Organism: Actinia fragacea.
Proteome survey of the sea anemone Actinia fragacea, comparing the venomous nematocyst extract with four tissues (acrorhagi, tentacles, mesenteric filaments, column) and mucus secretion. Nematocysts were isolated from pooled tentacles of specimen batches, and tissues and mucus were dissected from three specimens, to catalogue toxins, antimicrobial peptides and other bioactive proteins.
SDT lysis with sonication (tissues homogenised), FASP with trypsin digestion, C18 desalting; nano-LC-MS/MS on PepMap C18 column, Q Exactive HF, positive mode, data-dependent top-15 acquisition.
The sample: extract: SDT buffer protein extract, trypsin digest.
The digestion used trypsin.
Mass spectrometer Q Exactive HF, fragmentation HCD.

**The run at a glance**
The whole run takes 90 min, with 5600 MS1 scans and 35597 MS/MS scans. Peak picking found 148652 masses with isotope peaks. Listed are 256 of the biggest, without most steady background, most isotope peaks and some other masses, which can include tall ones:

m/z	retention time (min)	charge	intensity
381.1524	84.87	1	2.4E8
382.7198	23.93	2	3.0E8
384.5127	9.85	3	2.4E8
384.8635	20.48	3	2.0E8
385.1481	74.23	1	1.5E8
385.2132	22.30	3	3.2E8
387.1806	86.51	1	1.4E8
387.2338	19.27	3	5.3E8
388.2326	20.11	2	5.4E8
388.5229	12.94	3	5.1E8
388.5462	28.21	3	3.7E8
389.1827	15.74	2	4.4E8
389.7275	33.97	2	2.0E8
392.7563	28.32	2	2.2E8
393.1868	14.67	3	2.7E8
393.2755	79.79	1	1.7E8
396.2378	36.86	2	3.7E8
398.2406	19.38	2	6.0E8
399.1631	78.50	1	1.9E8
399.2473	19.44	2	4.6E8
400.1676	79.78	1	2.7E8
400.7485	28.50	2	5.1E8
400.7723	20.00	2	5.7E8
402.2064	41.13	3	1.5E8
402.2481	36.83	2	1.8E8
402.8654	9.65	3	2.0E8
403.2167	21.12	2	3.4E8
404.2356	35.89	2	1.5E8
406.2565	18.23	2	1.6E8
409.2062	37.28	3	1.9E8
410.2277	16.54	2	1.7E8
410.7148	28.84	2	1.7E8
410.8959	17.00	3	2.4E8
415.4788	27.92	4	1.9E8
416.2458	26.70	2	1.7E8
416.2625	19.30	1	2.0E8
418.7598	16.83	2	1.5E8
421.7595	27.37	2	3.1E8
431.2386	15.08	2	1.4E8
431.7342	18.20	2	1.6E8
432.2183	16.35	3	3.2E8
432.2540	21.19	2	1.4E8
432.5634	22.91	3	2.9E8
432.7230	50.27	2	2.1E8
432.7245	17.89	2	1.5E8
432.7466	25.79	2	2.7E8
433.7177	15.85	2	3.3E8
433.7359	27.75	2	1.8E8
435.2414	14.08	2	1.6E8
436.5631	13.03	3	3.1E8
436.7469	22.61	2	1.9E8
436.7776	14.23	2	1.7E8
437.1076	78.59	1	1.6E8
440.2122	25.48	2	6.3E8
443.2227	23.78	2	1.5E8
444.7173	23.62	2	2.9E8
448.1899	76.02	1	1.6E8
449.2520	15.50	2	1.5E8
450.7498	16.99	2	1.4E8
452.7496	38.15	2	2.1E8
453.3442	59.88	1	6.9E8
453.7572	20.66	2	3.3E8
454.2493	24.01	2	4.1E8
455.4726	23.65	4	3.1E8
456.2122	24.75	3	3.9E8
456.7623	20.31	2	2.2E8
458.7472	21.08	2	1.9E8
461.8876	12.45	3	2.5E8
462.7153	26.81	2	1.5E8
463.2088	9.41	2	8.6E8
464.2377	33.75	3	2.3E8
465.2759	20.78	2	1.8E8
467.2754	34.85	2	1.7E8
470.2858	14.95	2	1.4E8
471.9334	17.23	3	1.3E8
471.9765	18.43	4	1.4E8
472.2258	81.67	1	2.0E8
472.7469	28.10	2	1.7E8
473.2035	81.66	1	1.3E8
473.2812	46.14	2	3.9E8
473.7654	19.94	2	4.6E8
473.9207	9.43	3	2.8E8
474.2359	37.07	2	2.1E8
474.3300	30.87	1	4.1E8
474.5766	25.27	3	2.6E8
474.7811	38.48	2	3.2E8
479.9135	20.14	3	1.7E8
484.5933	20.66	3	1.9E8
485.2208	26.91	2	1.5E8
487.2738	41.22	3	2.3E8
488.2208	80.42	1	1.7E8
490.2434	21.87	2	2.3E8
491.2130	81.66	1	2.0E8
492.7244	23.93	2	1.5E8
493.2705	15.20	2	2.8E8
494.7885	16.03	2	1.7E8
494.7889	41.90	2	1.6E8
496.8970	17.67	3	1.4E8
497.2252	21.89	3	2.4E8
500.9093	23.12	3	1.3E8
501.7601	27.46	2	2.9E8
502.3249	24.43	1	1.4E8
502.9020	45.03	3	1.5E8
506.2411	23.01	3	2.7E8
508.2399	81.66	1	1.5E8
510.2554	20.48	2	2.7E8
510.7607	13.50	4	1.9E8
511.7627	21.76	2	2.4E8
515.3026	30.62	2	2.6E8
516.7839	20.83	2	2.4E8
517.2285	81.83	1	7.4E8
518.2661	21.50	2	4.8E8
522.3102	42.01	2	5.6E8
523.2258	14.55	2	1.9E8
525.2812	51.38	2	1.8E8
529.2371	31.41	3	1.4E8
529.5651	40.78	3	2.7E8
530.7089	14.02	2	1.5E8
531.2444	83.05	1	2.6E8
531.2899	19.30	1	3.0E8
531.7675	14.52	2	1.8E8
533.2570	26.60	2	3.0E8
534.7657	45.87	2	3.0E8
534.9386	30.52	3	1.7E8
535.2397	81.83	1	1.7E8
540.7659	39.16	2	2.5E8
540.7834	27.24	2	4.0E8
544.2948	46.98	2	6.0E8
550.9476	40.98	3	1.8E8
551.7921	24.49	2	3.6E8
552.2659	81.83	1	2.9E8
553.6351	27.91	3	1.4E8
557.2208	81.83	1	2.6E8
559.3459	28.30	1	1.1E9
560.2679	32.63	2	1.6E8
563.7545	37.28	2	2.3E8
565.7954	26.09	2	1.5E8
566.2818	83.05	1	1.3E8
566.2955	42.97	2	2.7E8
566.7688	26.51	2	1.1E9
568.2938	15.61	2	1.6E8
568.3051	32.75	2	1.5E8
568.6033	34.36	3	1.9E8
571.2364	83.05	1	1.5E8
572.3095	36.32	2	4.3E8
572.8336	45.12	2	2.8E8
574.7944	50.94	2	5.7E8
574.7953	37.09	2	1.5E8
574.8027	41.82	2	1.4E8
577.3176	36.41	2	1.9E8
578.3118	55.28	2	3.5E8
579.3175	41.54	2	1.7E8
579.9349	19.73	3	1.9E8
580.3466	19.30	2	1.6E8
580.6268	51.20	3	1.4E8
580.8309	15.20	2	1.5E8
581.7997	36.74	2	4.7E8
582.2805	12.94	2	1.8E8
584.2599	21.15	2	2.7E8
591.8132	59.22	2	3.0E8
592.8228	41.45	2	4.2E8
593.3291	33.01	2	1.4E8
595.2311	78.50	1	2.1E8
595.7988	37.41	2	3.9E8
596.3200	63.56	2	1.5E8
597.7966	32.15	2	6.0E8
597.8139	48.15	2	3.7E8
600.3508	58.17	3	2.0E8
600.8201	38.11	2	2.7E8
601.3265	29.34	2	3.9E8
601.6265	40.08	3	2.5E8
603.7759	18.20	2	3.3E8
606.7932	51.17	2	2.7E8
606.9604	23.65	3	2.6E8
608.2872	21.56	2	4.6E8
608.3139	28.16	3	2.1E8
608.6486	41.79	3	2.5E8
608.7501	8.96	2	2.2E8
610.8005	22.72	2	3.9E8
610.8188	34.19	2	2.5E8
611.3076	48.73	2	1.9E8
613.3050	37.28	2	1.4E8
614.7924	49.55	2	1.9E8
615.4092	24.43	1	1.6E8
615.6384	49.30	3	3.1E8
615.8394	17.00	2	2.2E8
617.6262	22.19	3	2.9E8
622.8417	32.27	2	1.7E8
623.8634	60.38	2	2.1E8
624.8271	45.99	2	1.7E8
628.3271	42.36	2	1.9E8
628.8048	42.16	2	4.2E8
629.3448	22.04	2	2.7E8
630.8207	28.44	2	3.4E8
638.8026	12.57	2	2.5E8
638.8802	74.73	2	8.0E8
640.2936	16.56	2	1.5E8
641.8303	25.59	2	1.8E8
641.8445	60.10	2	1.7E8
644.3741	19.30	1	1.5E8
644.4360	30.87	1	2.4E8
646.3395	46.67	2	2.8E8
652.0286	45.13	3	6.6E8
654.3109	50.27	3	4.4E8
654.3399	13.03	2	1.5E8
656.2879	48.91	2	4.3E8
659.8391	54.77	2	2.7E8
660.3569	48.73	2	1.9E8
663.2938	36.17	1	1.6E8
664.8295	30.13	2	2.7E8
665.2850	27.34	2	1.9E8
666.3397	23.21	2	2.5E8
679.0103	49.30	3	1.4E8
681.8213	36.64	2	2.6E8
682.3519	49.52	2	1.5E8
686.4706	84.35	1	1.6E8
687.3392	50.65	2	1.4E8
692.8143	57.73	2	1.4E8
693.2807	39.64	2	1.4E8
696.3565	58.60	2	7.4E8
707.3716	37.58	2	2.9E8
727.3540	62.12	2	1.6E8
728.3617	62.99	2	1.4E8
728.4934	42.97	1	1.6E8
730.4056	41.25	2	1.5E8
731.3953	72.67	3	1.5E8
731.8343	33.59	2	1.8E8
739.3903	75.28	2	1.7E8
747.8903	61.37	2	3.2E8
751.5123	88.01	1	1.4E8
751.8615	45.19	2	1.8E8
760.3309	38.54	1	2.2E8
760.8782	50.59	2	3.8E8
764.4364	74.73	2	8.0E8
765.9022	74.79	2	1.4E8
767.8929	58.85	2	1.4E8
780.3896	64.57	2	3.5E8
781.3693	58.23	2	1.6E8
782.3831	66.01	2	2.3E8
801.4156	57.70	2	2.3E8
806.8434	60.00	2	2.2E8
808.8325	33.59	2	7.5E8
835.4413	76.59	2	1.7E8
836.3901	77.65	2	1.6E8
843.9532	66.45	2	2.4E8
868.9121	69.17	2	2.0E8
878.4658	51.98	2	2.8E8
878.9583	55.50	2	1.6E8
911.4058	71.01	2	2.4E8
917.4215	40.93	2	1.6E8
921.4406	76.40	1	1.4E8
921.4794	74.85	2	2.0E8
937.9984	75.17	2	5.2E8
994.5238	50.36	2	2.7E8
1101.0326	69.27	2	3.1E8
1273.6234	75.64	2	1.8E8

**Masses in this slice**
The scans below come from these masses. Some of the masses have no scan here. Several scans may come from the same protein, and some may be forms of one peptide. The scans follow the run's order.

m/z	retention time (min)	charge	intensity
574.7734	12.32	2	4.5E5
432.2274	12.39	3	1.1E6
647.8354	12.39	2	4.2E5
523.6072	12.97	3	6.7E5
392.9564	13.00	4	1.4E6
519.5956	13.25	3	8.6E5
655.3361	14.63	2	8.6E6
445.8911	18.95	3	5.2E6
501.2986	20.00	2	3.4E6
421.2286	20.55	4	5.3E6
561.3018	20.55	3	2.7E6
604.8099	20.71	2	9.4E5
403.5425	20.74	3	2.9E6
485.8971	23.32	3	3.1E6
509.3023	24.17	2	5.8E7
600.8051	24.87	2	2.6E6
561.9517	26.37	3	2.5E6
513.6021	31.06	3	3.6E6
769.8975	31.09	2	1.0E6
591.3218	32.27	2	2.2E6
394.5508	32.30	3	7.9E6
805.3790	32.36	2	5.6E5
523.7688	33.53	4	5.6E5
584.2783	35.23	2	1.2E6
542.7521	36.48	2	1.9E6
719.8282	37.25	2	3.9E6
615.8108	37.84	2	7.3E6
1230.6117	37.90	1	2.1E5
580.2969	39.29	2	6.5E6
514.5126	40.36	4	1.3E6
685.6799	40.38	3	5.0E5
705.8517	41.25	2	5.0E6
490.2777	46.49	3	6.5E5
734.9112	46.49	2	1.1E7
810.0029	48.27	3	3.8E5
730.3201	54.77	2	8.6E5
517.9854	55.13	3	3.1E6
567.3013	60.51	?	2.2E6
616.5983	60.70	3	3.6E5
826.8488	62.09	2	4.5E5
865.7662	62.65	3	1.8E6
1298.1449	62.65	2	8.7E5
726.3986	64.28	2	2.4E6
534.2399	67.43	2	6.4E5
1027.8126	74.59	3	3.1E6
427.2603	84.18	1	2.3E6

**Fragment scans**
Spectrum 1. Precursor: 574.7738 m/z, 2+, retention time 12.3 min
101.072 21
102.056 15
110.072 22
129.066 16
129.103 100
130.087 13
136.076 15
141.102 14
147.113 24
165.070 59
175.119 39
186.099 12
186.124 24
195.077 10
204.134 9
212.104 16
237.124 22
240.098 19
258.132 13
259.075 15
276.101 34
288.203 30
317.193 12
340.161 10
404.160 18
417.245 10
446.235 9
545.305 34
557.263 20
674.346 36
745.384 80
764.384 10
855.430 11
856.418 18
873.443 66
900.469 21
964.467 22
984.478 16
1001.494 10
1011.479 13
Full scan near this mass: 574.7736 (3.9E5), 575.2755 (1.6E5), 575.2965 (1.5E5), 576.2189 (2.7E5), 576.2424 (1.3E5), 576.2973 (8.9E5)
Rank 1: M[+15.9949]QQAEQELR (confident, 99%)
Matched peaks: {"imm. Q": 101.072, "imm. E": 102.056, "y1+": 175.119, "b2-CH4SO+": 212.104, "b2-NH3+": 259.075, "b2+": 276.101, "y2+": 288.203, "b3-CH4SO+": 340.161, "b3+": 404.160, "y3+": 417.245, "y4+": 545.305, "y5+": 674.346, "y6+": 745.384, "y7-H2O+": 855.430, "y7-NH3+": 856.418, "y7+": 873.443, "y8-NH3+": 984.478, "y8+": 1001.494}

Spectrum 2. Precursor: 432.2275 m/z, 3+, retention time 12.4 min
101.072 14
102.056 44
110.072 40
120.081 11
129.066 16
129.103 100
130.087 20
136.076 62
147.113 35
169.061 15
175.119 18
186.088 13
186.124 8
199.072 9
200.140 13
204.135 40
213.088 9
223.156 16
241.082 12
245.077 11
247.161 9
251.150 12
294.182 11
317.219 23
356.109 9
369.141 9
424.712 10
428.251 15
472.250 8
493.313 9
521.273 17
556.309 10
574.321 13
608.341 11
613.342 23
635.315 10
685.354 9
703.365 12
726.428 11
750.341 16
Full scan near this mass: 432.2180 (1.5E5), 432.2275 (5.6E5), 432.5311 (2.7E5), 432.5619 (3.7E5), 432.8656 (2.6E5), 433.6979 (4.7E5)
Rank 1: AKQYTEEQLGK (confident, 99%)
Matched peaks: {"imm. Q": 101.072, "imm. E": 102.056, "y1-H2O+": 129.103, "y1-NH3+": 130.087, "imm. Y": 136.076, "y1+": 147.113, "y2-H2O+": 186.124, "b2+": 200.140, "y2+": 204.135, "y3+": 317.219, "y4-NH3+": 428.251, "int(KQYT)": 521.273, "y5-H2O+": 556.309, "y5+": 574.321, "y6-H2O+": 685.354, "y6+": 703.365}

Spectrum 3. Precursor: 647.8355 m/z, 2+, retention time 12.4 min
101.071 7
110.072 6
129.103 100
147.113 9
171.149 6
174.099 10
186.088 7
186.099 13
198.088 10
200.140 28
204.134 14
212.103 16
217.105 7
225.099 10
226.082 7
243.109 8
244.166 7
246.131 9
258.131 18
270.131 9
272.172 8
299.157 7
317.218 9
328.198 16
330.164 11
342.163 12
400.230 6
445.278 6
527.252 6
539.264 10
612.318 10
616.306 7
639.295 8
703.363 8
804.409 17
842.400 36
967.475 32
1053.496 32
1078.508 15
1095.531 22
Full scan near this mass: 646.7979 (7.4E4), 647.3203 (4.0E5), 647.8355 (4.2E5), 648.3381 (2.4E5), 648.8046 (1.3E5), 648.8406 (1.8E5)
Same neutral mass as scan 2, at another charge and at about the same time. Recurring here: scan 2's b2+, y1+, y2+, y3+ and y6+.
Rank 1: AKQYTEEQLGK (confident, 99%)
Matched peaks: {"imm. Q": 101.071, "y1-H2O+": 129.103, "y1+": 147.113, "b2+": 200.140, "y2+": 204.134, "y3+": 317.218, "b3+": 328.198, "y4+": 445.278, "y9-H2O++": 539.264, "y10++": 612.318, "y6+": 703.363, "y7+": 804.409, "y8+": 967.475, "y9-NH3+": 1078.508, "y9+": 1095.531}
Probably co-isolated: QNPNPETDQPR/2 at m/z 648.30, with b2+ 243.109, y2+ 272.172, y3+ 400.230, y5+ 616.306, y7+ 842.400, y9+ 1053.496

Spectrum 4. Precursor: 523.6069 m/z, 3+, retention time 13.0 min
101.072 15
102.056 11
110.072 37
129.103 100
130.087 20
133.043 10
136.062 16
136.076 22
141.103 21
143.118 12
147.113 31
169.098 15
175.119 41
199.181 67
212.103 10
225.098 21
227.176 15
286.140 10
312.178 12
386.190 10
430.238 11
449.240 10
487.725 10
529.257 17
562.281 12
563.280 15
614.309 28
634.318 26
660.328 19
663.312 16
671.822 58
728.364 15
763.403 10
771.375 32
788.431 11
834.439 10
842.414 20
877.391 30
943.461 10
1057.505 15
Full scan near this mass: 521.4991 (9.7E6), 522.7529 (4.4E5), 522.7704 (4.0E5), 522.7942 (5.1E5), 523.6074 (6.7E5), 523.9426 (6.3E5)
Rank 1: LLDGINTAHANHHR (confident, 99%)
Matched peaks: {"imm. H": 110.072, "y1+": 175.119, "a2+": 199.181, "b2+": 227.176, "int(LDG)": 286.140, "y2+": 312.178, "y6++": 386.190, "y3+": 449.240, "y9++": 529.257, "y4+": 563.280, "y11++": 614.309, "y5+": 634.318, "y12-NH3++": 663.312, "y12++": 671.822, "y13++": 728.364, "y6+": 771.375, "y7+": 842.414, "y8+": 943.461, "y9+": 1057.505}

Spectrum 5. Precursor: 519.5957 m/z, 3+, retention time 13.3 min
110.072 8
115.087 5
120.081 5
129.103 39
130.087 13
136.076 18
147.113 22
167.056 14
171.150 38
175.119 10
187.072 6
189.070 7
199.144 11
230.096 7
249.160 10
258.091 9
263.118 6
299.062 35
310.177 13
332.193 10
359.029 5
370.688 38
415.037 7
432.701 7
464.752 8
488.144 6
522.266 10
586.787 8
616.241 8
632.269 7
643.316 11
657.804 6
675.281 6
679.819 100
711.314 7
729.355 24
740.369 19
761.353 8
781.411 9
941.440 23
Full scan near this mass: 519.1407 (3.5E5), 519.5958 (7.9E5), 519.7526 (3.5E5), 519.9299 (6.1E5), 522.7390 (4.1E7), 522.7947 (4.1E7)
Rank 1: VVGEEDRTPTNSPR (confident, 99%)
Matched peaks: {"a2+": 171.150, "y1+": 175.119, "b2+": 199.144, "y8++": 464.752, "y9++": 522.266, "y10++": 586.787, "y12++": 679.819, "y13++": 729.355}

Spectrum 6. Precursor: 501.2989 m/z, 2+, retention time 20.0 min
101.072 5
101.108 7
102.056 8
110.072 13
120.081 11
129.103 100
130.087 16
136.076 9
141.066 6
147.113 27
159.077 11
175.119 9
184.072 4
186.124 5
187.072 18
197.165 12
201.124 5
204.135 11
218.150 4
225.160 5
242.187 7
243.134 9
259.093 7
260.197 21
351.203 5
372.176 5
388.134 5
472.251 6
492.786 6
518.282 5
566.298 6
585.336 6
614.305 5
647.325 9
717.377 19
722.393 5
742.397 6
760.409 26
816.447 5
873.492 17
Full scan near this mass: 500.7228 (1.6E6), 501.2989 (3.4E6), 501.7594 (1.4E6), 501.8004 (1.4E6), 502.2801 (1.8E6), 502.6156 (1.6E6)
Rank 1: KLIEEELK (confident, 99%)
Matched peaks: {"a1+": 101.108, "imm. E": 102.056, "y1-H2O+": 129.103, "y1-NH3+": 130.087, "y1+": 147.113, "b2-NH3+": 225.160, "b2+": 242.187, "y2+": 260.197, "int(IEE)": 372.176, "int(EEE)": 388.134, "parent-NH3++": 492.786, "y4+": 518.282, "y5+": 647.325, "b6+": 742.397, "y6+": 760.409, "y7+": 873.492}

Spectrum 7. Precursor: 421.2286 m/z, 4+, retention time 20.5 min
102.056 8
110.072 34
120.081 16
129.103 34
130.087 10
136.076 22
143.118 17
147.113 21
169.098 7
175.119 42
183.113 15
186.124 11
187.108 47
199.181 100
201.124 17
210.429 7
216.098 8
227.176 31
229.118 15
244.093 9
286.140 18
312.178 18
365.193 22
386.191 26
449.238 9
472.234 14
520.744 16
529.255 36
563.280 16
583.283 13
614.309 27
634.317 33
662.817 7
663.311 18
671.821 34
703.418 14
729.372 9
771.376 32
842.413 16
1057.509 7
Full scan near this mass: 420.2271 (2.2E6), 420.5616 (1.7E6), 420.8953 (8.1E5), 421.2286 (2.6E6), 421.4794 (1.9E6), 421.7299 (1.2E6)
Compared with scan 4, the neutral mass is about 113.09 Da heavier. Shared peaks include scan 4's y5+, y6+, y6++, y7+, y9+, y9++, y11++ and y12++.
Rank 1: LLLDGINTAHANHHR (confident, 99%)
Matched peaks: {"imm. H": 110.072, "y1+": 175.119, "a2+": 199.181, "int(LD-CO)": 201.124, "int(NT)": 216.098, "b2+": 227.176, "int(LD)": 229.118, "int(LDG)": 286.140, "y2+": 312.178, "y6++": 386.191, "y3+": 449.238, "y8++": 472.234, "y9-NH3++": 520.744, "y9++": 529.255, "y4+": 563.280, "y11++": 614.309, "y5+": 634.317, "y12-H2O++": 662.817, "y12-NH3++": 663.311, "y12++": 671.821, "y6+": 771.376, "y7+": 842.413, "y9+": 1057.509}

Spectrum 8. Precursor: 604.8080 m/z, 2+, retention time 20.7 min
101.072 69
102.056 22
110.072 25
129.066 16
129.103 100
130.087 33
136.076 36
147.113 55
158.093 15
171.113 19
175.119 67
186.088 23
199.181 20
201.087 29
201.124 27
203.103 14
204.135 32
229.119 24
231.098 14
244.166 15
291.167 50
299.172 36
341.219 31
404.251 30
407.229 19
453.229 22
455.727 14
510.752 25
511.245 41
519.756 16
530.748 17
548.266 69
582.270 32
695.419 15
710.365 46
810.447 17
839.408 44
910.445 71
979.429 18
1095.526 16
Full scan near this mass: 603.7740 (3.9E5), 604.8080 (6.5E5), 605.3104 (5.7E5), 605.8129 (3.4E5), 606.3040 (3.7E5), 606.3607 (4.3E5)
Rank 1: LGQAEKEFMR (confident, 99%)
Matched peaks: {"imm. Q": 101.072, "imm. E": 102.056, "y1-NH3+": 158.093, "b2+": 171.113, "y1+": 175.119, "int(GQ)": 186.088, "int(AE)": 201.087, "b3+": 299.172, "y3+": 453.229, "y7++": 455.727, "y8-H2O++": 510.752, "y8-NH3++": 511.245, "y8++": 519.756, "y9++": 548.266, "y4+": 582.270, "y5+": 710.365, "y6+": 839.408, "y7+": 910.445, "y9+": 1095.526}

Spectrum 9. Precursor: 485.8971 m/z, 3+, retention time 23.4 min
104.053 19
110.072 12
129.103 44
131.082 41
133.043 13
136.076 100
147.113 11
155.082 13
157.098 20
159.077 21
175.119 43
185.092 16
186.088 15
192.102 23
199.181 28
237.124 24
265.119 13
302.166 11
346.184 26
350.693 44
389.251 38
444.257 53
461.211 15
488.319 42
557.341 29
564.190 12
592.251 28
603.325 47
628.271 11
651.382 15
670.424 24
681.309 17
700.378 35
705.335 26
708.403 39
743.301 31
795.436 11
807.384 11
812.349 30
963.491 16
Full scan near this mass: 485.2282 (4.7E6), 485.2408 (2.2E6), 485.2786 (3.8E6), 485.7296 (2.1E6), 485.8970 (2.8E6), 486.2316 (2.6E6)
Rank 1: C[+57.0215]KDC[+57.0215]PSGYVTLR (confident, 99%)
Matched peaks: {"a1+": 133.043, "imm. Y": 136.076, "y1+": 175.119, "y3+": 389.251, "y4+": 488.319, "b4+": 564.190, "y5+": 651.382, "y6+": 708.403, "y7+": 795.436}

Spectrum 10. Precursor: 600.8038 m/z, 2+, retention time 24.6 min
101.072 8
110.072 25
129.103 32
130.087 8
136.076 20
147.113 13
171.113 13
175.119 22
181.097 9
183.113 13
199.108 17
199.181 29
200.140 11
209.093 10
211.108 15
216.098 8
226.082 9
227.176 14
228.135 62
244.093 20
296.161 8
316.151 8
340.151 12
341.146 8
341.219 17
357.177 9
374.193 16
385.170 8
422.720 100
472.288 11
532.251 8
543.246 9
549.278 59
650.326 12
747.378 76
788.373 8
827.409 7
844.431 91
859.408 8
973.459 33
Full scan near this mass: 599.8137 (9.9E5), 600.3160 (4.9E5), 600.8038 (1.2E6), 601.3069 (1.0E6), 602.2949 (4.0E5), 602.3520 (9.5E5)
Rank 1: INEPPTPYNR (confident, 99%)
Matched peaks: {"imm. Y": 136.076, "int(PT-CO)": 171.113, "y1+": 175.119, "int(PT-H2O)": 181.097, "int(PT)": 199.108, "a2+": 200.140, "b2-NH3+": 211.108, "int(NE-CO)": 216.098, "int(NE-H2O)": 226.082, "b2+": 228.135, "int(NE)": 244.093, "int(PPT)": 296.161, "b3-NH3+": 340.151, "int(NEP)": 341.146, "b3+": 357.177, "y6++": 374.193, "y7++": 422.720, "y4-NH3+": 532.251, "y4+": 549.278, "y5+": 650.326, "y6+": 747.378, "y7-NH3+": 827.409, "y7+": 844.431}

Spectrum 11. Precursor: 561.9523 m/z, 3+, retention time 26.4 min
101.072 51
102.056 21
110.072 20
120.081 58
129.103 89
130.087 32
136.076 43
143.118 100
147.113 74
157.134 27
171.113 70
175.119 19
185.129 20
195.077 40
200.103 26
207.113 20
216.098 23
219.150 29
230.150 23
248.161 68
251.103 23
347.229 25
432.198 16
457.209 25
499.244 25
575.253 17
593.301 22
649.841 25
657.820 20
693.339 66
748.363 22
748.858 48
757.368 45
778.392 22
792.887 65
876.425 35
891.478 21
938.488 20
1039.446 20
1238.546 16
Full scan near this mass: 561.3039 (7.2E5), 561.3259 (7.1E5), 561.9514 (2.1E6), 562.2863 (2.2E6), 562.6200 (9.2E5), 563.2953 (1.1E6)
Rank 1: VAQAEFDRQYEVTK (confident, 99%)
Matched peaks: {"imm. Q": 101.072, "imm. E": 102.056, "imm. F": 120.081, "y1-H2O+": 129.103, "y1-NH3+": 130.087, "imm. Y": 136.076, "a2+": 143.118, "y1+": 147.113, "b2+": 171.113, "int(AQ)": 200.103, "y2-H2O+": 230.150, "y2+": 248.161, "y3+": 347.229, "y9++": 593.301, "y10++": 657.820, "y11++": 693.339, "y12-H2O++": 748.363, "y12-NH3++": 748.858, "y12++": 757.368, "y13++": 792.887}

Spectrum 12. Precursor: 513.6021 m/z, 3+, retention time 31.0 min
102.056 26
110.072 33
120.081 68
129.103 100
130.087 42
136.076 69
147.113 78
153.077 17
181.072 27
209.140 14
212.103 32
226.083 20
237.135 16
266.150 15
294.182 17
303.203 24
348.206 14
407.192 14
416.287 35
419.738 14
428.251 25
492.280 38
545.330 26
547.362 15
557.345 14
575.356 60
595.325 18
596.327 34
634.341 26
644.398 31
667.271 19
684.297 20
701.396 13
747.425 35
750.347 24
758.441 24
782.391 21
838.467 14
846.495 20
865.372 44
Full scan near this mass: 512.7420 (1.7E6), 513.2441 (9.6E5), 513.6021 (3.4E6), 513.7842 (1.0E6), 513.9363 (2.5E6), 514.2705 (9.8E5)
Rank 1: KVVTFVDNDC[+57.0215]TLK (probable, 90%)
Matched peaks: {"imm. F": 120.081, "y1-H2O+": 129.103, "y1-NH3+": 130.087, "y1+": 147.113, "a5+": 547.362, "b5-H2O+": 557.345, "b5+": 575.356, "y6+": 750.347, "y7+": 865.372}

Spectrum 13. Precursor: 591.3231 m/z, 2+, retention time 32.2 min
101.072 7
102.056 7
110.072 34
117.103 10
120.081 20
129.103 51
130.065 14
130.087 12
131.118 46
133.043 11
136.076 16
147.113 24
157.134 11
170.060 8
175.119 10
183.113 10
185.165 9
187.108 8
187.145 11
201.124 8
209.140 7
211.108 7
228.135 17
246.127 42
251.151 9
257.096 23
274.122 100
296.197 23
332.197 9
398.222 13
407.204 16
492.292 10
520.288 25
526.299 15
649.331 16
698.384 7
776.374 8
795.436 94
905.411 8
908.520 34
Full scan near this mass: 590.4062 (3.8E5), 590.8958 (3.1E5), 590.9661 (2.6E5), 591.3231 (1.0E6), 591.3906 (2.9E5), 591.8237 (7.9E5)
Rank 1: LC[+57.0215]LPTAHLEK (confident, 99%)
Matched peaks: {"imm. E": 102.056, "imm. H": 110.072, "y1-H2O+": 129.103, "y1-NH3+": 130.087, "imm. C(cam)": 133.043, "y1+": 147.113, "a2+": 246.127, "int(HL)": 251.151, "b2+": 274.122, "y7++": 398.222, "int(PTAH)": 407.204, "int(PTAHL)": 520.288, "y4+": 526.299, "int(PTAHLE)": 649.331, "y6+": 698.384, "y7+": 795.436, "y8+": 908.520}

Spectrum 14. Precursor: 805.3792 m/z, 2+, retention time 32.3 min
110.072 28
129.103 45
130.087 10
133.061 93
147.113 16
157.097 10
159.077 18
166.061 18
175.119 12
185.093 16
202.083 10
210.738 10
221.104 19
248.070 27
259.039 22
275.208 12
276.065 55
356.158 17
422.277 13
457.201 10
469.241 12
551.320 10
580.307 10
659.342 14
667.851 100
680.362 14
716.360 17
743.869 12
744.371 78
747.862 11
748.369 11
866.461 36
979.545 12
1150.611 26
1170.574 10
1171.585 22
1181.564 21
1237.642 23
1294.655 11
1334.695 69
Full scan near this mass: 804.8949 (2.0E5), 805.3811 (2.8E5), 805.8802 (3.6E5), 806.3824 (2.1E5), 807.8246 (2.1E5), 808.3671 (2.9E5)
Rank 1: DC[+57.0215]PSGNLSVEEFKK (confident, 99%)
Matched peaks: {"y1-H2O+": 129.103, "y1-NH3+": 130.087, "y1+": 147.113, "int(PS-CO)": 157.097, "int(PS)": 185.093, "a2+": 248.070, "y2+": 275.208, "b2+": 276.065, "int(PSGN)": 356.158, "y3+": 422.277, "int(PSGNL)": 469.241, "y4+": 551.320, "y12-NH3++": 659.342, "y12++": 667.851, "y5+": 680.362, "y13++": 747.862, "y13++ isotope": 748.369, "y7+": 866.461, "y8+": 979.545, "y10+": 1150.611, "y11+": 1237.642, "y12+": 1334.695}

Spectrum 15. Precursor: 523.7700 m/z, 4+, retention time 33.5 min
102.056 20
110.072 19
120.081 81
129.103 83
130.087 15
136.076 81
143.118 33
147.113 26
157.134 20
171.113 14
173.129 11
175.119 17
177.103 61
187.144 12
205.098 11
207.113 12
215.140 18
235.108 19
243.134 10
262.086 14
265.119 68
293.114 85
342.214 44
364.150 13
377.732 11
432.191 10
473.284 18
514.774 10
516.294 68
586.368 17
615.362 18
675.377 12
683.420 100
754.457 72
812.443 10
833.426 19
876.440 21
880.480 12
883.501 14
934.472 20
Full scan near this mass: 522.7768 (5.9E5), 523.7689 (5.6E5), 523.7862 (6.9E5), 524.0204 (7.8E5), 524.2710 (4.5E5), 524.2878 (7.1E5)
Rank 1: GFLKDC[+57.0215]PSGHLTVEEFKK (possible, 60%)
Matched peaks: {"imm. E": 102.056, "imm. H": 110.072, "imm. F": 120.081, "y1-H2O+": 129.103, "y1-NH3+": 130.087, "y1+": 147.113, "a2+": 177.103, "b2+": 205.098, "y7+": 880.480}

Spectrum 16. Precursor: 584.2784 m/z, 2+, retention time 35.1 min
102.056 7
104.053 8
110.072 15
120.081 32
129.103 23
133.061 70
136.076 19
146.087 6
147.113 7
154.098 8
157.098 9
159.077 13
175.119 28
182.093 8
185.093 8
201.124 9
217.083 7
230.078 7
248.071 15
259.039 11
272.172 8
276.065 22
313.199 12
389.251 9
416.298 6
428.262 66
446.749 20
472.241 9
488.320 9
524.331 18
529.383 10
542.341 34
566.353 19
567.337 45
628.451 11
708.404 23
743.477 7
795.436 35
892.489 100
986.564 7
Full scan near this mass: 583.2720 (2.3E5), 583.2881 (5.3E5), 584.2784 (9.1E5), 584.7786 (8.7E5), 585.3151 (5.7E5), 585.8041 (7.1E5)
Relative to scan 9, this peptide measures about 288.13 Da lighter. The peaks in common include scan 9's y1+, y3+, y4+, y6+ and y7+. Moved by the same mass: scan 9's b4+ to 276.065 (b2+ here).
Rank 1: DC[+57.0215]PSGYVTLR (confident, 99%)
Matched peaks: {"imm. Y": 136.076, "y1+": 175.119, "a2+": 248.071, "b2+": 276.065, "y3+": 389.251, "y8++": 446.749, "y4+": 488.320, "y6+": 708.404, "y7+": 795.436, "y8+": 892.489}

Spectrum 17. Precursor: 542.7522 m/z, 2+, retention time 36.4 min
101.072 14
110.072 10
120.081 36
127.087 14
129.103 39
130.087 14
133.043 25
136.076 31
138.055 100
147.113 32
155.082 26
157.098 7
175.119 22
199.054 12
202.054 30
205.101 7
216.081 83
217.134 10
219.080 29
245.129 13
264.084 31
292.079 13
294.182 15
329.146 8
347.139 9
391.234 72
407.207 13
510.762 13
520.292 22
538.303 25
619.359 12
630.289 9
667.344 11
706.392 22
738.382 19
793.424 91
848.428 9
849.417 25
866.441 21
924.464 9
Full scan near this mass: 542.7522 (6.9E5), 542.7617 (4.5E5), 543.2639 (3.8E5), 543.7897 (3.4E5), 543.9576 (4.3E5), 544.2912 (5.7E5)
Rank 1: C[+57.0215]MSSVLTMR (confident, 99%)
Matched peaks: {"a1+": 133.043, "y1+": 175.119, "a2+": 264.084, "b2+": 292.079, "y3+": 407.207, "y4+": 520.292, "y5+": 619.359, "y6+": 706.392, "y7+": 793.424, "y8+": 924.464}
Probably co-isolated: AM[+15.9949]QAEFPFK/2 at m/z 542.76, with y1+ 147.113, b2+ 219.080, y2+ 294.182, b3+ 347.139, y3+ 391.234, y4+ 538.303, y5+ 667.344, y6+ 738.382, y7+ 866.441

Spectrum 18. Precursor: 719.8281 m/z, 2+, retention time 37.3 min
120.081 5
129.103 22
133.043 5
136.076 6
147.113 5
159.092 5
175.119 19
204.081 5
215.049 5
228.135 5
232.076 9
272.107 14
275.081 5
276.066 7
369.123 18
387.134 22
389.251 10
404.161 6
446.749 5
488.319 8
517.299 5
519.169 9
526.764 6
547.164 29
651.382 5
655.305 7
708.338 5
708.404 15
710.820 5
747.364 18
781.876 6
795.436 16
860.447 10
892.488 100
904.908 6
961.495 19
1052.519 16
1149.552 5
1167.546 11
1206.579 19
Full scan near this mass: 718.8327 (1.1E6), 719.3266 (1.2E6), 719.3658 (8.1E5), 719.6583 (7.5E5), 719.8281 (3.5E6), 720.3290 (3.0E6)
Relative to scan 9, this peptide measures about 17.03 Da lighter. The peaks in common include scan 9's y1+, y3+, y4+, y5+, y6+ and y7+. Moved by the same mass: that scan's b4+ to 547.164.
Rank 1: C[+39.9949]KDC[+57.0215]PSGYVTLR (likely, 75%)
Matched peaks: {"imm. C(cam)": 133.043, "imm. Y": 136.076, "y1+": 175.119, "b2+": 272.107, "int(DC[+57.0215])": 276.066, "b3-H2O+": 369.123, "b3+": 387.134, "y3+": 389.251, "int(KDC[+57.0215])": 404.161, "y8++": 446.749, "y4+": 488.319, "a4+": 519.169, "y9++": 526.764, "b4+": 547.164, "y5+": 651.382, "y6+": 708.404, "parent-H2O++": 710.820, "y7+": 795.436, "y8+": 892.488, "y9+": 1052.519, "y10+": 1167.546}

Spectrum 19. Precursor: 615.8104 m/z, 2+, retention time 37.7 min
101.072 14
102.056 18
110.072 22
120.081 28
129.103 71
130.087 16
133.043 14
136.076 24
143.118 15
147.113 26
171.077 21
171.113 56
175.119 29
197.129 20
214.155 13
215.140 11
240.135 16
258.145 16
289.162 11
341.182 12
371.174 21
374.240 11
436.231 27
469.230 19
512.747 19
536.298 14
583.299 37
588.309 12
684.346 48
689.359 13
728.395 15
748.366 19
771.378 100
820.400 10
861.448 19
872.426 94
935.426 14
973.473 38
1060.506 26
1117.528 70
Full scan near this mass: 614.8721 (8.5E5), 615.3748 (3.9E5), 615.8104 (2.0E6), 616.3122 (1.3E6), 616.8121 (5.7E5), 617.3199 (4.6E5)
Rank 1: LGSTTSTFFNR (confident, 99%)
Matched peaks: {"imm. F": 120.081, "a2+": 143.118, "b2+": 171.113, "y1+": 175.119, "b3-H2O+": 240.135, "b3+": 258.145, "y2+": 289.162, "b4-H2O+": 341.182, "y3+": 436.231, "y4+": 583.299, "y5+": 684.346, "y6+": 771.378, "y7+": 872.426, "y8+": 973.473, "y9+": 1060.506, "y10+": 1117.528}

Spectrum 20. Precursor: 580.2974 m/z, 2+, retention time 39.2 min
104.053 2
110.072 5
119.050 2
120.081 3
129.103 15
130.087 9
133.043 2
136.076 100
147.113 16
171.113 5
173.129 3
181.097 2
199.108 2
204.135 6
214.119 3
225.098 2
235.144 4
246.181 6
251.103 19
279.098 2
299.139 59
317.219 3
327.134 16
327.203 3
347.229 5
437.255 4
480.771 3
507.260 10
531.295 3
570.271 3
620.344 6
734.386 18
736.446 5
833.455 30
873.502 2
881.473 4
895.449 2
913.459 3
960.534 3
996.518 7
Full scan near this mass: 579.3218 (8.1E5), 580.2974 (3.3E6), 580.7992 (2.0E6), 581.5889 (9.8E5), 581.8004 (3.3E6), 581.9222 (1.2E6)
Rank 1: YYVNLC[+57.0215]TVK (confident, 99%)
Matched peaks: {"y1-H2O+": 129.103, "y1-NH3+": 130.087, "imm. C(cam)": 133.043, "imm. Y": 136.076, "y1+": 147.113, "int(VN)": 214.119, "y2+": 246.181, "a2+": 299.139, "b2+": 327.134, "int(VNL)": 327.203, "y3+": 347.229, "y4+": 507.260, "y5+": 620.344, "y6+": 734.386, "y7+": 833.455, "y8+": 996.518}

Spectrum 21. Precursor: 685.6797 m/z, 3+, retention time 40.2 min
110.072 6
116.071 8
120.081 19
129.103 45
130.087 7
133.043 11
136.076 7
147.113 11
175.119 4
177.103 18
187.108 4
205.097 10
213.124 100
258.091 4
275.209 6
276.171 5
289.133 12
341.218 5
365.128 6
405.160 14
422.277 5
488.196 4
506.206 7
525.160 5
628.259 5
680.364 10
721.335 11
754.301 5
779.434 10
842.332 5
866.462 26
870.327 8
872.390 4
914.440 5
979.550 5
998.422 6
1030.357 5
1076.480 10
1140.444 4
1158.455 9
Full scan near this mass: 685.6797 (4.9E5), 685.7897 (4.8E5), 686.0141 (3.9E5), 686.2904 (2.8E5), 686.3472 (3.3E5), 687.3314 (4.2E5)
Against scan 14, the neutral mass is about 445.27 Da heavier. The peaks in common include that scan's y1+, y2+, y3+, y5+, y7+ and y8+. Shifted by that mass: scan 14's b2+ to 721.335 (b6+ here).
Rank 1: GFLKDC[+57.0215]PSGNLSVEEFKK (confident, 99%)
Matched peaks: {"imm. F": 120.081, "y1-H2O+": 129.103, "y1-NH3+": 130.087, "imm. C(cam)": 133.043, "y1+": 147.113, "a2+": 177.103, "b2+": 205.097, "y2+": 275.209, "y3+": 422.277, "y5+": 680.364, "b6+": 721.335, "y6+": 779.434, "y7+": 866.462, "y8+": 979.550, "b10+": 1076.480}

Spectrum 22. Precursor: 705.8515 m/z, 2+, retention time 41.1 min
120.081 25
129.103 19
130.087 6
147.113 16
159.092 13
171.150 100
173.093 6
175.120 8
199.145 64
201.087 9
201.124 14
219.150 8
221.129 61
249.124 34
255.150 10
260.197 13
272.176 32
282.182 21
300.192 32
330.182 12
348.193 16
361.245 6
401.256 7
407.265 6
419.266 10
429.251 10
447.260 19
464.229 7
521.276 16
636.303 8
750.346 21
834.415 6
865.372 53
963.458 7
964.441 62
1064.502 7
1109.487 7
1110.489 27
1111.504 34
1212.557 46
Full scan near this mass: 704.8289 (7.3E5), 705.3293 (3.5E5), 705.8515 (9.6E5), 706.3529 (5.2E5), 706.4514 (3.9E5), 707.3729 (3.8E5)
Relative to scan 12, this peptide measures about 128.10 Da lighter. Shared peaks include that scan's y1+, y6+ and y7+. Shifted by that mass: scan 12's b5+ to 447.260 (b4+ here).
Rank 1: VVTFVDNDC[+57.0215]TLK (confident, 99%)
Matched peaks: {"imm. F": 120.081, "y1-H2O+": 129.103, "y1-NH3+": 130.087, "y1+": 147.113, "a2+": 171.150, "b2+": 199.145, "int(VT)": 201.124, "int(TF-CO)": 221.129, "int(TF)": 249.124, "y2+": 260.197, "b3-H2O+": 282.182, "b3+": 300.192, "int(VTF-H2O)": 330.182, "int(VTF)": 348.193, "y3+": 361.245, "a4+": 419.266, "b4-H2O+": 429.251, "b4+": 447.260, "y4+": 521.276, "y5+": 636.303, "y6+": 750.346, "y7+": 865.372, "y8+": 964.441, "y9+": 1111.504, "y10+": 1212.557}

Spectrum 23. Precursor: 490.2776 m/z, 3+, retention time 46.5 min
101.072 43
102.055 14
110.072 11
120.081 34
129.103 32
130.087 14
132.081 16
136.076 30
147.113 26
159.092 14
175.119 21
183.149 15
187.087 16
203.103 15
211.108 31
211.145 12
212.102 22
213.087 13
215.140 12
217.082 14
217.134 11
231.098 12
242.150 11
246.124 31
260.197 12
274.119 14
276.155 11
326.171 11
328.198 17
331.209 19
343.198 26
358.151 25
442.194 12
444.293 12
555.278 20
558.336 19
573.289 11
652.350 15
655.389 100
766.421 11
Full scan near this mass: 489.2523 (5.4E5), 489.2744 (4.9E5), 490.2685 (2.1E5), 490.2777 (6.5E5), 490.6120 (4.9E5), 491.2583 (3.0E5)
Rank 1: QTETLLQPNIGVR (confident, 99%)
Matched peaks: {"a1+": 101.072, "imm. E": 102.055, "y1+": 175.119, "b2-H2O+": 212.102, "b2-NH3+": 213.087, "y6++": 328.198, "y3+": 331.209, "b4-H2O+": 442.194, "y4+": 444.293, "b5-H2O+": 555.278, "y5+": 558.336, "b5+": 573.289, "y6+": 655.389, "y7-NH3+": 766.421}

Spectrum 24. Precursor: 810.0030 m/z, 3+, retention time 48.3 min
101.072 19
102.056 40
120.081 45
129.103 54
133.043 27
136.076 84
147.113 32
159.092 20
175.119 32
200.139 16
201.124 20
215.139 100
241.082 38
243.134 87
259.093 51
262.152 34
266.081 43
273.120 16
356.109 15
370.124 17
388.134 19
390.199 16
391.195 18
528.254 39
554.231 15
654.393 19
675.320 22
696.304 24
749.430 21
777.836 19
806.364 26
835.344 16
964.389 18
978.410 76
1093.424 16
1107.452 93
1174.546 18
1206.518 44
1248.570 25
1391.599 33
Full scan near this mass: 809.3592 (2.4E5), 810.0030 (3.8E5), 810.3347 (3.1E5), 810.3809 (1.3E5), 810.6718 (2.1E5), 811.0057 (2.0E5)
Rank 1: unknown

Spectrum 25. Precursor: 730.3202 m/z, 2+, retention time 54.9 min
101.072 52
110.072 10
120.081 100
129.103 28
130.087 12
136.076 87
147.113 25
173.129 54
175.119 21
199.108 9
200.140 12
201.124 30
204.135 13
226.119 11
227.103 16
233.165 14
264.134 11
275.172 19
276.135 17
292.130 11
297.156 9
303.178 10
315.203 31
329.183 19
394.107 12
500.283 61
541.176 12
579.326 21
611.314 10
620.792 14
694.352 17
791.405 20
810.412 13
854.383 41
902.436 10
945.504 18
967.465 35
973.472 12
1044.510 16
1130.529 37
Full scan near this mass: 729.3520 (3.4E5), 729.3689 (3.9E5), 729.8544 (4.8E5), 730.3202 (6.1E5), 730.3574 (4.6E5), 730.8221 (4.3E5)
Rank 1: C[+39.9949]SYFQYQPQAGK (likely, 70%)
Matched peaks: {"imm. Q": 101.072, "imm. F": 120.081, "y1-H2O+": 129.103, "y1-NH3+": 130.087, "imm. Y": 136.076, "y1+": 147.113, "y2+": 204.135, "y3+": 275.172, "int(PQA)": 297.156, "b3+": 394.107, "y5+": 500.283, "b4+": 541.176, "y6-NH3+": 611.314, "y7+": 791.405, "y8-NH3+": 902.436}

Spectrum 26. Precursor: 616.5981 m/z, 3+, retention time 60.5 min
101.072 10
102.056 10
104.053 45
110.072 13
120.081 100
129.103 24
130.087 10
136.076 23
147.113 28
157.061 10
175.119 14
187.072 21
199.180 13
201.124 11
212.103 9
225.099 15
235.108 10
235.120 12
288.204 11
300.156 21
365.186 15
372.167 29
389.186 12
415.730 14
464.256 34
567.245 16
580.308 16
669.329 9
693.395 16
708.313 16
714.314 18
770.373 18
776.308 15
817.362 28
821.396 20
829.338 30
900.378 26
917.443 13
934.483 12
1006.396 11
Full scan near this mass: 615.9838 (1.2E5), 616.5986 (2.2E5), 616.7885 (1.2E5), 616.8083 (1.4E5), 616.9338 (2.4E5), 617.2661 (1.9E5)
Rank 1: SHFPSFNMADFSDSMK (confident, 99%)
Matched peaks: {"imm. M": 104.053, "imm. H": 110.072, "imm. F": 120.081, "y1-H2O+": 129.103, "y1-NH3+": 130.087, "y1+": 147.113, "int(AD)": 187.072, "b2+": 225.099, "int(SF)": 235.108, "y3+": 365.186, "b3+": 372.167, "y5+": 567.245, "y6+": 714.314, "b7+": 817.362, "y7+": 829.338, "y8+": 900.378}

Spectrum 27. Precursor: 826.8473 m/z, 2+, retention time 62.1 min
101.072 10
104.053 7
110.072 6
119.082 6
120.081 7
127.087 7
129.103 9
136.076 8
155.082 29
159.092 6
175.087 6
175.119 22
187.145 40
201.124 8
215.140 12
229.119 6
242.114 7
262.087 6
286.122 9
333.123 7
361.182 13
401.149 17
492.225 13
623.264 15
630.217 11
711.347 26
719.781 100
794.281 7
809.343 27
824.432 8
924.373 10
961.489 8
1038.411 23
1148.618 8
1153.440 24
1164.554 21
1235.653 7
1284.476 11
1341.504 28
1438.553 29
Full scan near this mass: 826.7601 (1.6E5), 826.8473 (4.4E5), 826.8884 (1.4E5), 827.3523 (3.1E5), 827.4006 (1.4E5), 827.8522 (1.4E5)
Rank 1: TLPGMDNDWMMGER (confident, 99%)
Matched peaks: {"imm. M": 104.053, "int(PG-CO)": 127.087, "int(PG)": 155.082, "imm. W": 159.092, "y1+": 175.119, "a2+": 187.145, "b2+": 215.140, "int(PGM)": 286.122, "y3+": 361.182, "int(PGMD)": 401.149, "y4+": 492.225, "y5+": 623.264, "int(PGMDND)": 630.217, "y12++": 719.781, "y6+": 809.343, "y7+": 924.373, "y8+": 1038.411, "y9+": 1153.440, "y10+": 1284.476, "y11+": 1341.504, "y12+": 1438.553}

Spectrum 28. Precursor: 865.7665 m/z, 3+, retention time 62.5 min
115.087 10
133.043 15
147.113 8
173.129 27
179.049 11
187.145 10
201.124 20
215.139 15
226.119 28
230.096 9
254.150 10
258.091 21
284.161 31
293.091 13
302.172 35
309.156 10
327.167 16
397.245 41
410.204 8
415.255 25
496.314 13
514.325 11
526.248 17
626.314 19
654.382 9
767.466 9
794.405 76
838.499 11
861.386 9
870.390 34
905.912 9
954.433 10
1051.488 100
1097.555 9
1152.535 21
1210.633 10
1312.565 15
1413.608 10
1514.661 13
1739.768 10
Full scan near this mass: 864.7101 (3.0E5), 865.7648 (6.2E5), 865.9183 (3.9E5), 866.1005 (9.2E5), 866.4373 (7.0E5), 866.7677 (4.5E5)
Rank 1: SITLVGTLAPQTTC[+57.0215]TPC[+57.0215]PAGSFSTK (confident, 99%)
Matched peaks: {"imm. C(cam)": 133.043, "y1+": 147.113, "a2+": 173.129, "int(IT-CO)": 187.145, "b2+": 201.124, "int(IT)": 215.139, "int(PQ)": 226.119, "int(PC[+57.0215]-CO)": 230.096, "int(PC[+57.0215])": 258.091, "b3-H2O+": 284.161, "b3+": 302.172, "int(PQT-H2O)": 309.156, "int(PQT)": 327.167, "b4-H2O+": 397.245, "b4+": 415.255, "b5-H2O+": 496.314, "b5+": 514.325, "y10++": 526.248, "y6+": 626.314, "b7-H2O+": 654.382, "b8-H2O+": 767.466, "y8+": 794.405, "b9-H2O+": 838.499, "y16-H2O++": 861.386, "y16++": 870.390, "y17++": 905.912, "y9+": 954.433, "y10+": 1051.488, "y11+": 1152.535, "y12+": 1312.565, "y13+": 1413.608, "y14+": 1514.661, "y16+": 1739.768}

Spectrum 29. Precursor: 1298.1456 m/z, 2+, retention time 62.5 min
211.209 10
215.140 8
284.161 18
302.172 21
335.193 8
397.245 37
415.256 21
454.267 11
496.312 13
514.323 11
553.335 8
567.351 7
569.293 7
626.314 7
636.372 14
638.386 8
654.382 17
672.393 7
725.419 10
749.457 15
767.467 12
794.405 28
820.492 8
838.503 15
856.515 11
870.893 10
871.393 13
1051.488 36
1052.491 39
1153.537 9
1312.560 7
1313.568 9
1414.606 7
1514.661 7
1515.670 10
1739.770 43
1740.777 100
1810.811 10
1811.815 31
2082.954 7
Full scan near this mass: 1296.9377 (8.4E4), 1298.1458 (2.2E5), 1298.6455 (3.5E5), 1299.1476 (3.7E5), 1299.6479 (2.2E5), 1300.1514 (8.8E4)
Same neutral mass as scan 28, in a different charge state and at about the same time. The peaks in common include that scan's b4+, b5+, y6+, y8+, y10+, y12+, y14+ and y16+.
Rank 1: SITLVGTLAPQTTC[+57.0215]TPC[+57.0215]PAGSFSTK (confident, 99%)
Matched peaks: {"int(IT)": 215.140, "b3-H2O+": 284.161, "b3+": 302.172, "y3+": 335.193, "b4-H2O+": 397.245, "b4+": 415.256, "b5-H2O+": 496.312, "b5+": 514.323, "b6-H2O+": 553.335, "y5+": 569.293, "y6+": 626.314, "b7-H2O+": 654.382, "b7+": 672.393, "b8-H2O+": 767.467, "y8+": 794.405, "b9-H2O+": 838.503, "b9+": 856.515, "y10+": 1051.488, "y10+ isotope": 1052.491, "y12+": 1312.560, "y12+ isotope": 1313.568, "y14+": 1514.661, "y14+ isotope": 1515.670, "y16+": 1739.770, "y17+": 1810.811}

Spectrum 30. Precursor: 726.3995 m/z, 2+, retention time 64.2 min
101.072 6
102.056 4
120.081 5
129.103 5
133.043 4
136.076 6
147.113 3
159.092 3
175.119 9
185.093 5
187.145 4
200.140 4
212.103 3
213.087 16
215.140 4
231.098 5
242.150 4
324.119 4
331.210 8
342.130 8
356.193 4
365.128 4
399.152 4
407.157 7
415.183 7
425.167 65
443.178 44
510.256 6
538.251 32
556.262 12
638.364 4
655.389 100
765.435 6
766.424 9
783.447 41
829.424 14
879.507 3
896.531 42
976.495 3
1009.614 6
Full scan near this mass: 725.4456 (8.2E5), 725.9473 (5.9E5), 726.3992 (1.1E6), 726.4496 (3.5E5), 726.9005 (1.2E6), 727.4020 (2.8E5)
Compared with scan 23, the neutral mass is about 17.03 Da lighter. The peaks in common include scan 23's y1+, y3+ and y6+. Moved by the same mass: scan 23's b5+ to 556.262.
Rank 1: [-17.0265]-QTETLLQPNIGVR (confident, 99%)
Matched peaks: {"imm. Q": 101.072, "imm. E": 102.056, "y1+": 175.119, "a2+": 185.093, "int(TL-CO)": 187.145, "int(PN)": 212.103, "b2+": 213.087, "int(TL)": 215.140, "int(TE)": 231.098, "int(LQ)": 242.150, "b3-H2O+": 324.119, "y3+": 331.210, "b3+": 342.130, "a4+": 415.183, "b4-H2O+": 425.167, "b4+": 443.178, "b5-H2O+": 538.251, "b5+": 556.262, "y6-NH3+": 638.364, "y6+": 655.389, "y7-NH3+": 766.424, "y7+": 783.447, "y8-NH3+": 879.507, "y8+": 896.531, "y9+": 1009.614}

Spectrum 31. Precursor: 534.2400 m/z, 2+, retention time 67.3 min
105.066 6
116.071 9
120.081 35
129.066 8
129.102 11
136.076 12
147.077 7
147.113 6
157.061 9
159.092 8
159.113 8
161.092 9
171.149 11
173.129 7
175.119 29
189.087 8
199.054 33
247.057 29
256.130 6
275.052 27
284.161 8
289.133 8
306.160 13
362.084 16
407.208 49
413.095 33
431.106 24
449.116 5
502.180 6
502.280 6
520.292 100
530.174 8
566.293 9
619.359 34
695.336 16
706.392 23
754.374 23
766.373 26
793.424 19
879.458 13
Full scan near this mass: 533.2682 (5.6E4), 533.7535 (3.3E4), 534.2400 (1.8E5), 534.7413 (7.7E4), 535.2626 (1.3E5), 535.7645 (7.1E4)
Compared with scan 17, the neutral mass is about 17.02 Da lighter. The peaks in common include that scan's y1+, y3+, y4+, y5+, y6+ and y7+. Moved by the same mass: scan 17's b2+ to 275.052.
Rank 1: C[+39.9949]MSSVLTMR (likely, 75%)
Matched peaks: {"y1+": 175.119, "a2+": 247.057, "b2+": 275.052, "y2-NH3+": 289.133, "y2+": 306.160, "b3+": 362.084, "y3+": 407.208, "b4-H2O+": 431.106, "b4+": 449.116, "y4-H2O+": 502.280, "y4+": 520.292, "b5-H2O+": 530.174, "y5+": 619.359, "y6+": 706.392, "y7+": 793.424}

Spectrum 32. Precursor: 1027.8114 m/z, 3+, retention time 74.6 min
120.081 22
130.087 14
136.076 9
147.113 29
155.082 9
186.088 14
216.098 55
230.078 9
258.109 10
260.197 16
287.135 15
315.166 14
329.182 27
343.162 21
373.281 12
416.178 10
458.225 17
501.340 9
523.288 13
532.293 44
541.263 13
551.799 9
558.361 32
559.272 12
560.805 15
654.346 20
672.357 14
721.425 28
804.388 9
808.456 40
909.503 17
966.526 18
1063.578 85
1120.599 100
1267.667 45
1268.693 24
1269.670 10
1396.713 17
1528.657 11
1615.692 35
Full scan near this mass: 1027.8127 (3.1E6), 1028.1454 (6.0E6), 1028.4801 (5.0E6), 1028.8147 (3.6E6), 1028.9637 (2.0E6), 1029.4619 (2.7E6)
Rank 1: TNLETLGC[+57.0215]YMSETGQEFGPGTSYGGALIK (confident, 99%)
Matched peaks: {"imm. F": 120.081, "y1-NH3+": 130.087, "imm. Y": 136.076, "y1+": 147.113, "int(GP)": 155.082, "int(GQ)": 186.088, "b2+": 216.098, "int(QE)": 258.109, "y2+": 260.197, "int(TGQ)": 287.135, "b3+": 329.182, "int(PGTS)": 343.162, "y3+": 373.281, "int(ETGQ)": 416.178, "b4+": 458.225, "y5+": 501.340, "y11-H2O++": 523.288, "y11++": 532.293, "b5-H2O+": 541.263, "y12-H2O++": 551.799, "y6+": 558.361, "b5+": 559.272, "y12++": 560.805, "b6-H2O+": 654.346, "b6+": 672.357, "y7+": 721.425, "y8+": 808.456, "y9+": 909.503, "y10+": 966.526, "y11+": 1063.578, "y12+": 1120.599, "y13+": 1267.667, "y14+": 1396.713}

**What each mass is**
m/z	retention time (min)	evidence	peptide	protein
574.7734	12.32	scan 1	M[+15.9949]QQAEQELR	Endophilin-B1-like isoform X2 (A0A6P8IXB0)
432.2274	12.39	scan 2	AKQYTEEQLGK	Endophilin-B1-like isoform X2 (A0A6P8IXB0)
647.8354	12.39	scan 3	AKQYTEEQLGK	Endophilin-B1-like isoform X2 (A0A6P8IXB0)
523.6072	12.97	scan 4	LLDGINTAHANHHR	Endophilin-B1-like isoform X2 (A0A6P8IXB0)
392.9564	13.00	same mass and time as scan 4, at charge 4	LLDGINTAHANHHR	Endophilin-B1-like isoform X2 (A0A6P8IXB0)
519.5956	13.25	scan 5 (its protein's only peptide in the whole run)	VVGEEDRTPTNSPR	Serine/threonine-protein phosphatase 4 regulatory subunit 1-like isoform X1 (A0A6P8HJ31) (rests on one peptide)
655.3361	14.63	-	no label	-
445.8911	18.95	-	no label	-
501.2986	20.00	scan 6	KLIEEELK	Protein phosphatase inhibitor 2-like (A0A6P8I0D8)
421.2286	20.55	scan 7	LLLDGINTAHANHHR	Endophilin-B1-like isoform X2 (A0A6P8IXB0)
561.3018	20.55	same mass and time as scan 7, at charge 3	LLLDGINTAHANHHR	Endophilin-B1-like isoform X2 (A0A6P8IXB0)
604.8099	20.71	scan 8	LGQAEKEFMR	Endophilin-B1-like isoform X2 (A0A6P8IXB0)
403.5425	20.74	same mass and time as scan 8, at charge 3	LGQAEKEFMR	Endophilin-B1-like isoform X2 (A0A6P8IXB0)
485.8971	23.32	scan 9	C[+57.0215]KDC[+57.0215]PSGYVTLR	UPF0577 protein KIAA1324-like (A0A6P8HVN7)
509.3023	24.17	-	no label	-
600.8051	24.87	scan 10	INEPPTPYNR	Protein phosphatase inhibitor 2-like (A0A6P8I0D8)
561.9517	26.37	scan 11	VAQAEFDRQYEVTK	Endophilin-B1-like isoform X2 (A0A6P8IXB0)
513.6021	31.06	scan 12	KVVTFVDNDC[+57.0215]TLK	UPF0577 protein KIAA1324-like (A0A6P8HVN7)
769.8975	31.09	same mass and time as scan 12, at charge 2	KVVTFVDNDC[+57.0215]TLK	UPF0577 protein KIAA1324-like (A0A6P8HVN7)
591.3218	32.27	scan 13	LC[+57.0215]LPTAHLEK	UPF0577 protein KIAA1324-like (A0A6P8HVN7)
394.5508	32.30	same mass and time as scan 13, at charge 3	LC[+57.0215]LPTAHLEK	UPF0577 protein KIAA1324-like (A0A6P8HVN7)
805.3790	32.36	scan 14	DC[+57.0215]PSGNLSVEEFKK	Neurocalcin homolog isoform X1 (A0A6P8IWQ5)
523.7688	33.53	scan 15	GFLKDC[+57.0215]PSGHLTVEEFKK (uncertain)	a variant or close relative of Neurocalcin homolog isoform X1 (A0A6P8IWQ5), if the peptide is right
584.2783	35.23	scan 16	DC[+57.0215]PSGYVTLR	UPF0577 protein KIAA1324-like (A0A6P8HVN7)
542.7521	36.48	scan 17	C[+57.0215]MSSVLTMR	UPF0577 protein KIAA1324-like (A0A6P8HVN7)
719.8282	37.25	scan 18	C[+39.9949]KDC[+57.0215]PSGYVTLR (uncertain)	UPF0577 protein KIAA1324-like (A0A6P8HVN7), if the peptide is right
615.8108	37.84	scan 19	LGSTTSTFFNR	Endophilin-B1-like isoform X2 (A0A6P8IXB0)
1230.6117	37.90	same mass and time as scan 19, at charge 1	LGSTTSTFFNR	Endophilin-B1-like isoform X2 (A0A6P8IXB0)
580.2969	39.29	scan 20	YYVNLC[+57.0215]TVK	UPF0577 protein KIAA1324-like (A0A6P8HVN7)
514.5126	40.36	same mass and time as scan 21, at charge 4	GFLKDC[+57.0215]PSGNLSVEEFKK	Neurocalcin homolog isoform X1 (A0A6P8IWQ5)
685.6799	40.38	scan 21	GFLKDC[+57.0215]PSGNLSVEEFKK	Neurocalcin homolog isoform X1 (A0A6P8IWQ5)
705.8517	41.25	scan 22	VVTFVDNDC[+57.0215]TLK	UPF0577 protein KIAA1324-like (A0A6P8HVN7)
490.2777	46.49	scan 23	QTETLLQPNIGVR	Endophilin-B1-like isoform X2 (A0A6P8IXB0)
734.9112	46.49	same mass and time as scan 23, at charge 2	QTETLLQPNIGVR	Endophilin-B1-like isoform X2 (A0A6P8IXB0)
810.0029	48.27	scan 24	no label	-
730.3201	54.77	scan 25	C[+39.9949]SYFQYQPQAGK (uncertain)	UPF0577 protein KIAA1324-like (A0A6P8HVN7), if the peptide is right
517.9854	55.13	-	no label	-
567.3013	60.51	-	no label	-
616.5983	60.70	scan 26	SHFPSFNMADFSDSMK	Endophilin-B1-like isoform X2 (A0A6P8IXB0)
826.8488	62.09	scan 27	TLPGMDNDWMMGER	Endophilin-B1-like isoform X2 (A0A6P8IXB0)
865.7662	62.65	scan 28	SITLVGTLAPQTTC[+57.0215]TPC[+57.0215]PAGSFSTK	UPF0577 protein KIAA1324-like (A0A6P8HVN7)
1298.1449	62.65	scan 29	SITLVGTLAPQTTC[+57.0215]TPC[+57.0215]PAGSFSTK	UPF0577 protein KIAA1324-like (A0A6P8HVN7)
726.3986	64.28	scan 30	[-17.0265]-QTETLLQPNIGVR	Endophilin-B1-like isoform X2 (A0A6P8IXB0)
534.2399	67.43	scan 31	C[+39.9949]MSSVLTMR (uncertain)	UPF0577 protein KIAA1324-like (A0A6P8HVN7), if the peptide is right
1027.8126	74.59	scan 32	TNLETLGC[+57.0215]YMSETGQEFGPGTSYGGALIK	Endophilin-B1-like isoform X2 (A0A6P8IXB0)
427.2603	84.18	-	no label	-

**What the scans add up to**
- Scans 1, 2, 3, 4, 7, 8, 11, 19, 23, 26, 27, 30 and 32: 11 peptides of Endophilin-B1-like isoform X2 (LOC116304926, A0A6P8IXB0, Actinia tenebrosa). These scans cover residues 6-21, 23-44, 74-86, 104-132, 140-149, 200-237 and 330-343 of its 359 residues.
- Scans 6 and 10: 2 peptides of Protein phosphatase inhibitor 2-like (LOC116294811, A0A6P8I0D8, Actinia tenebrosa). These scans cover residues 61-70 and 160-167 of its 187 residues.
- Scans 9, 12, 13, 16, 17, 20, 22, 28 and 29: 8 peptides of UPF0577 protein KIAA1324-like (LOC116295656, A0A6P8HVN7, Actinia tenebrosa). These scans cover residues 44-56, 152-160, 248-272, 359-368, 406-417 and 740-748 of its 994 residues. Scans 18, 25 and 31 may belong here too.
- Scans 14 and 21: 2 peptides of Neurocalcin homolog isoform X1 (LOC116305731, A0A6P8IWQ5, Actinia tenebrosa). These scans cover residues 33-50 of its 193 residues. Scan 15 may belong here too.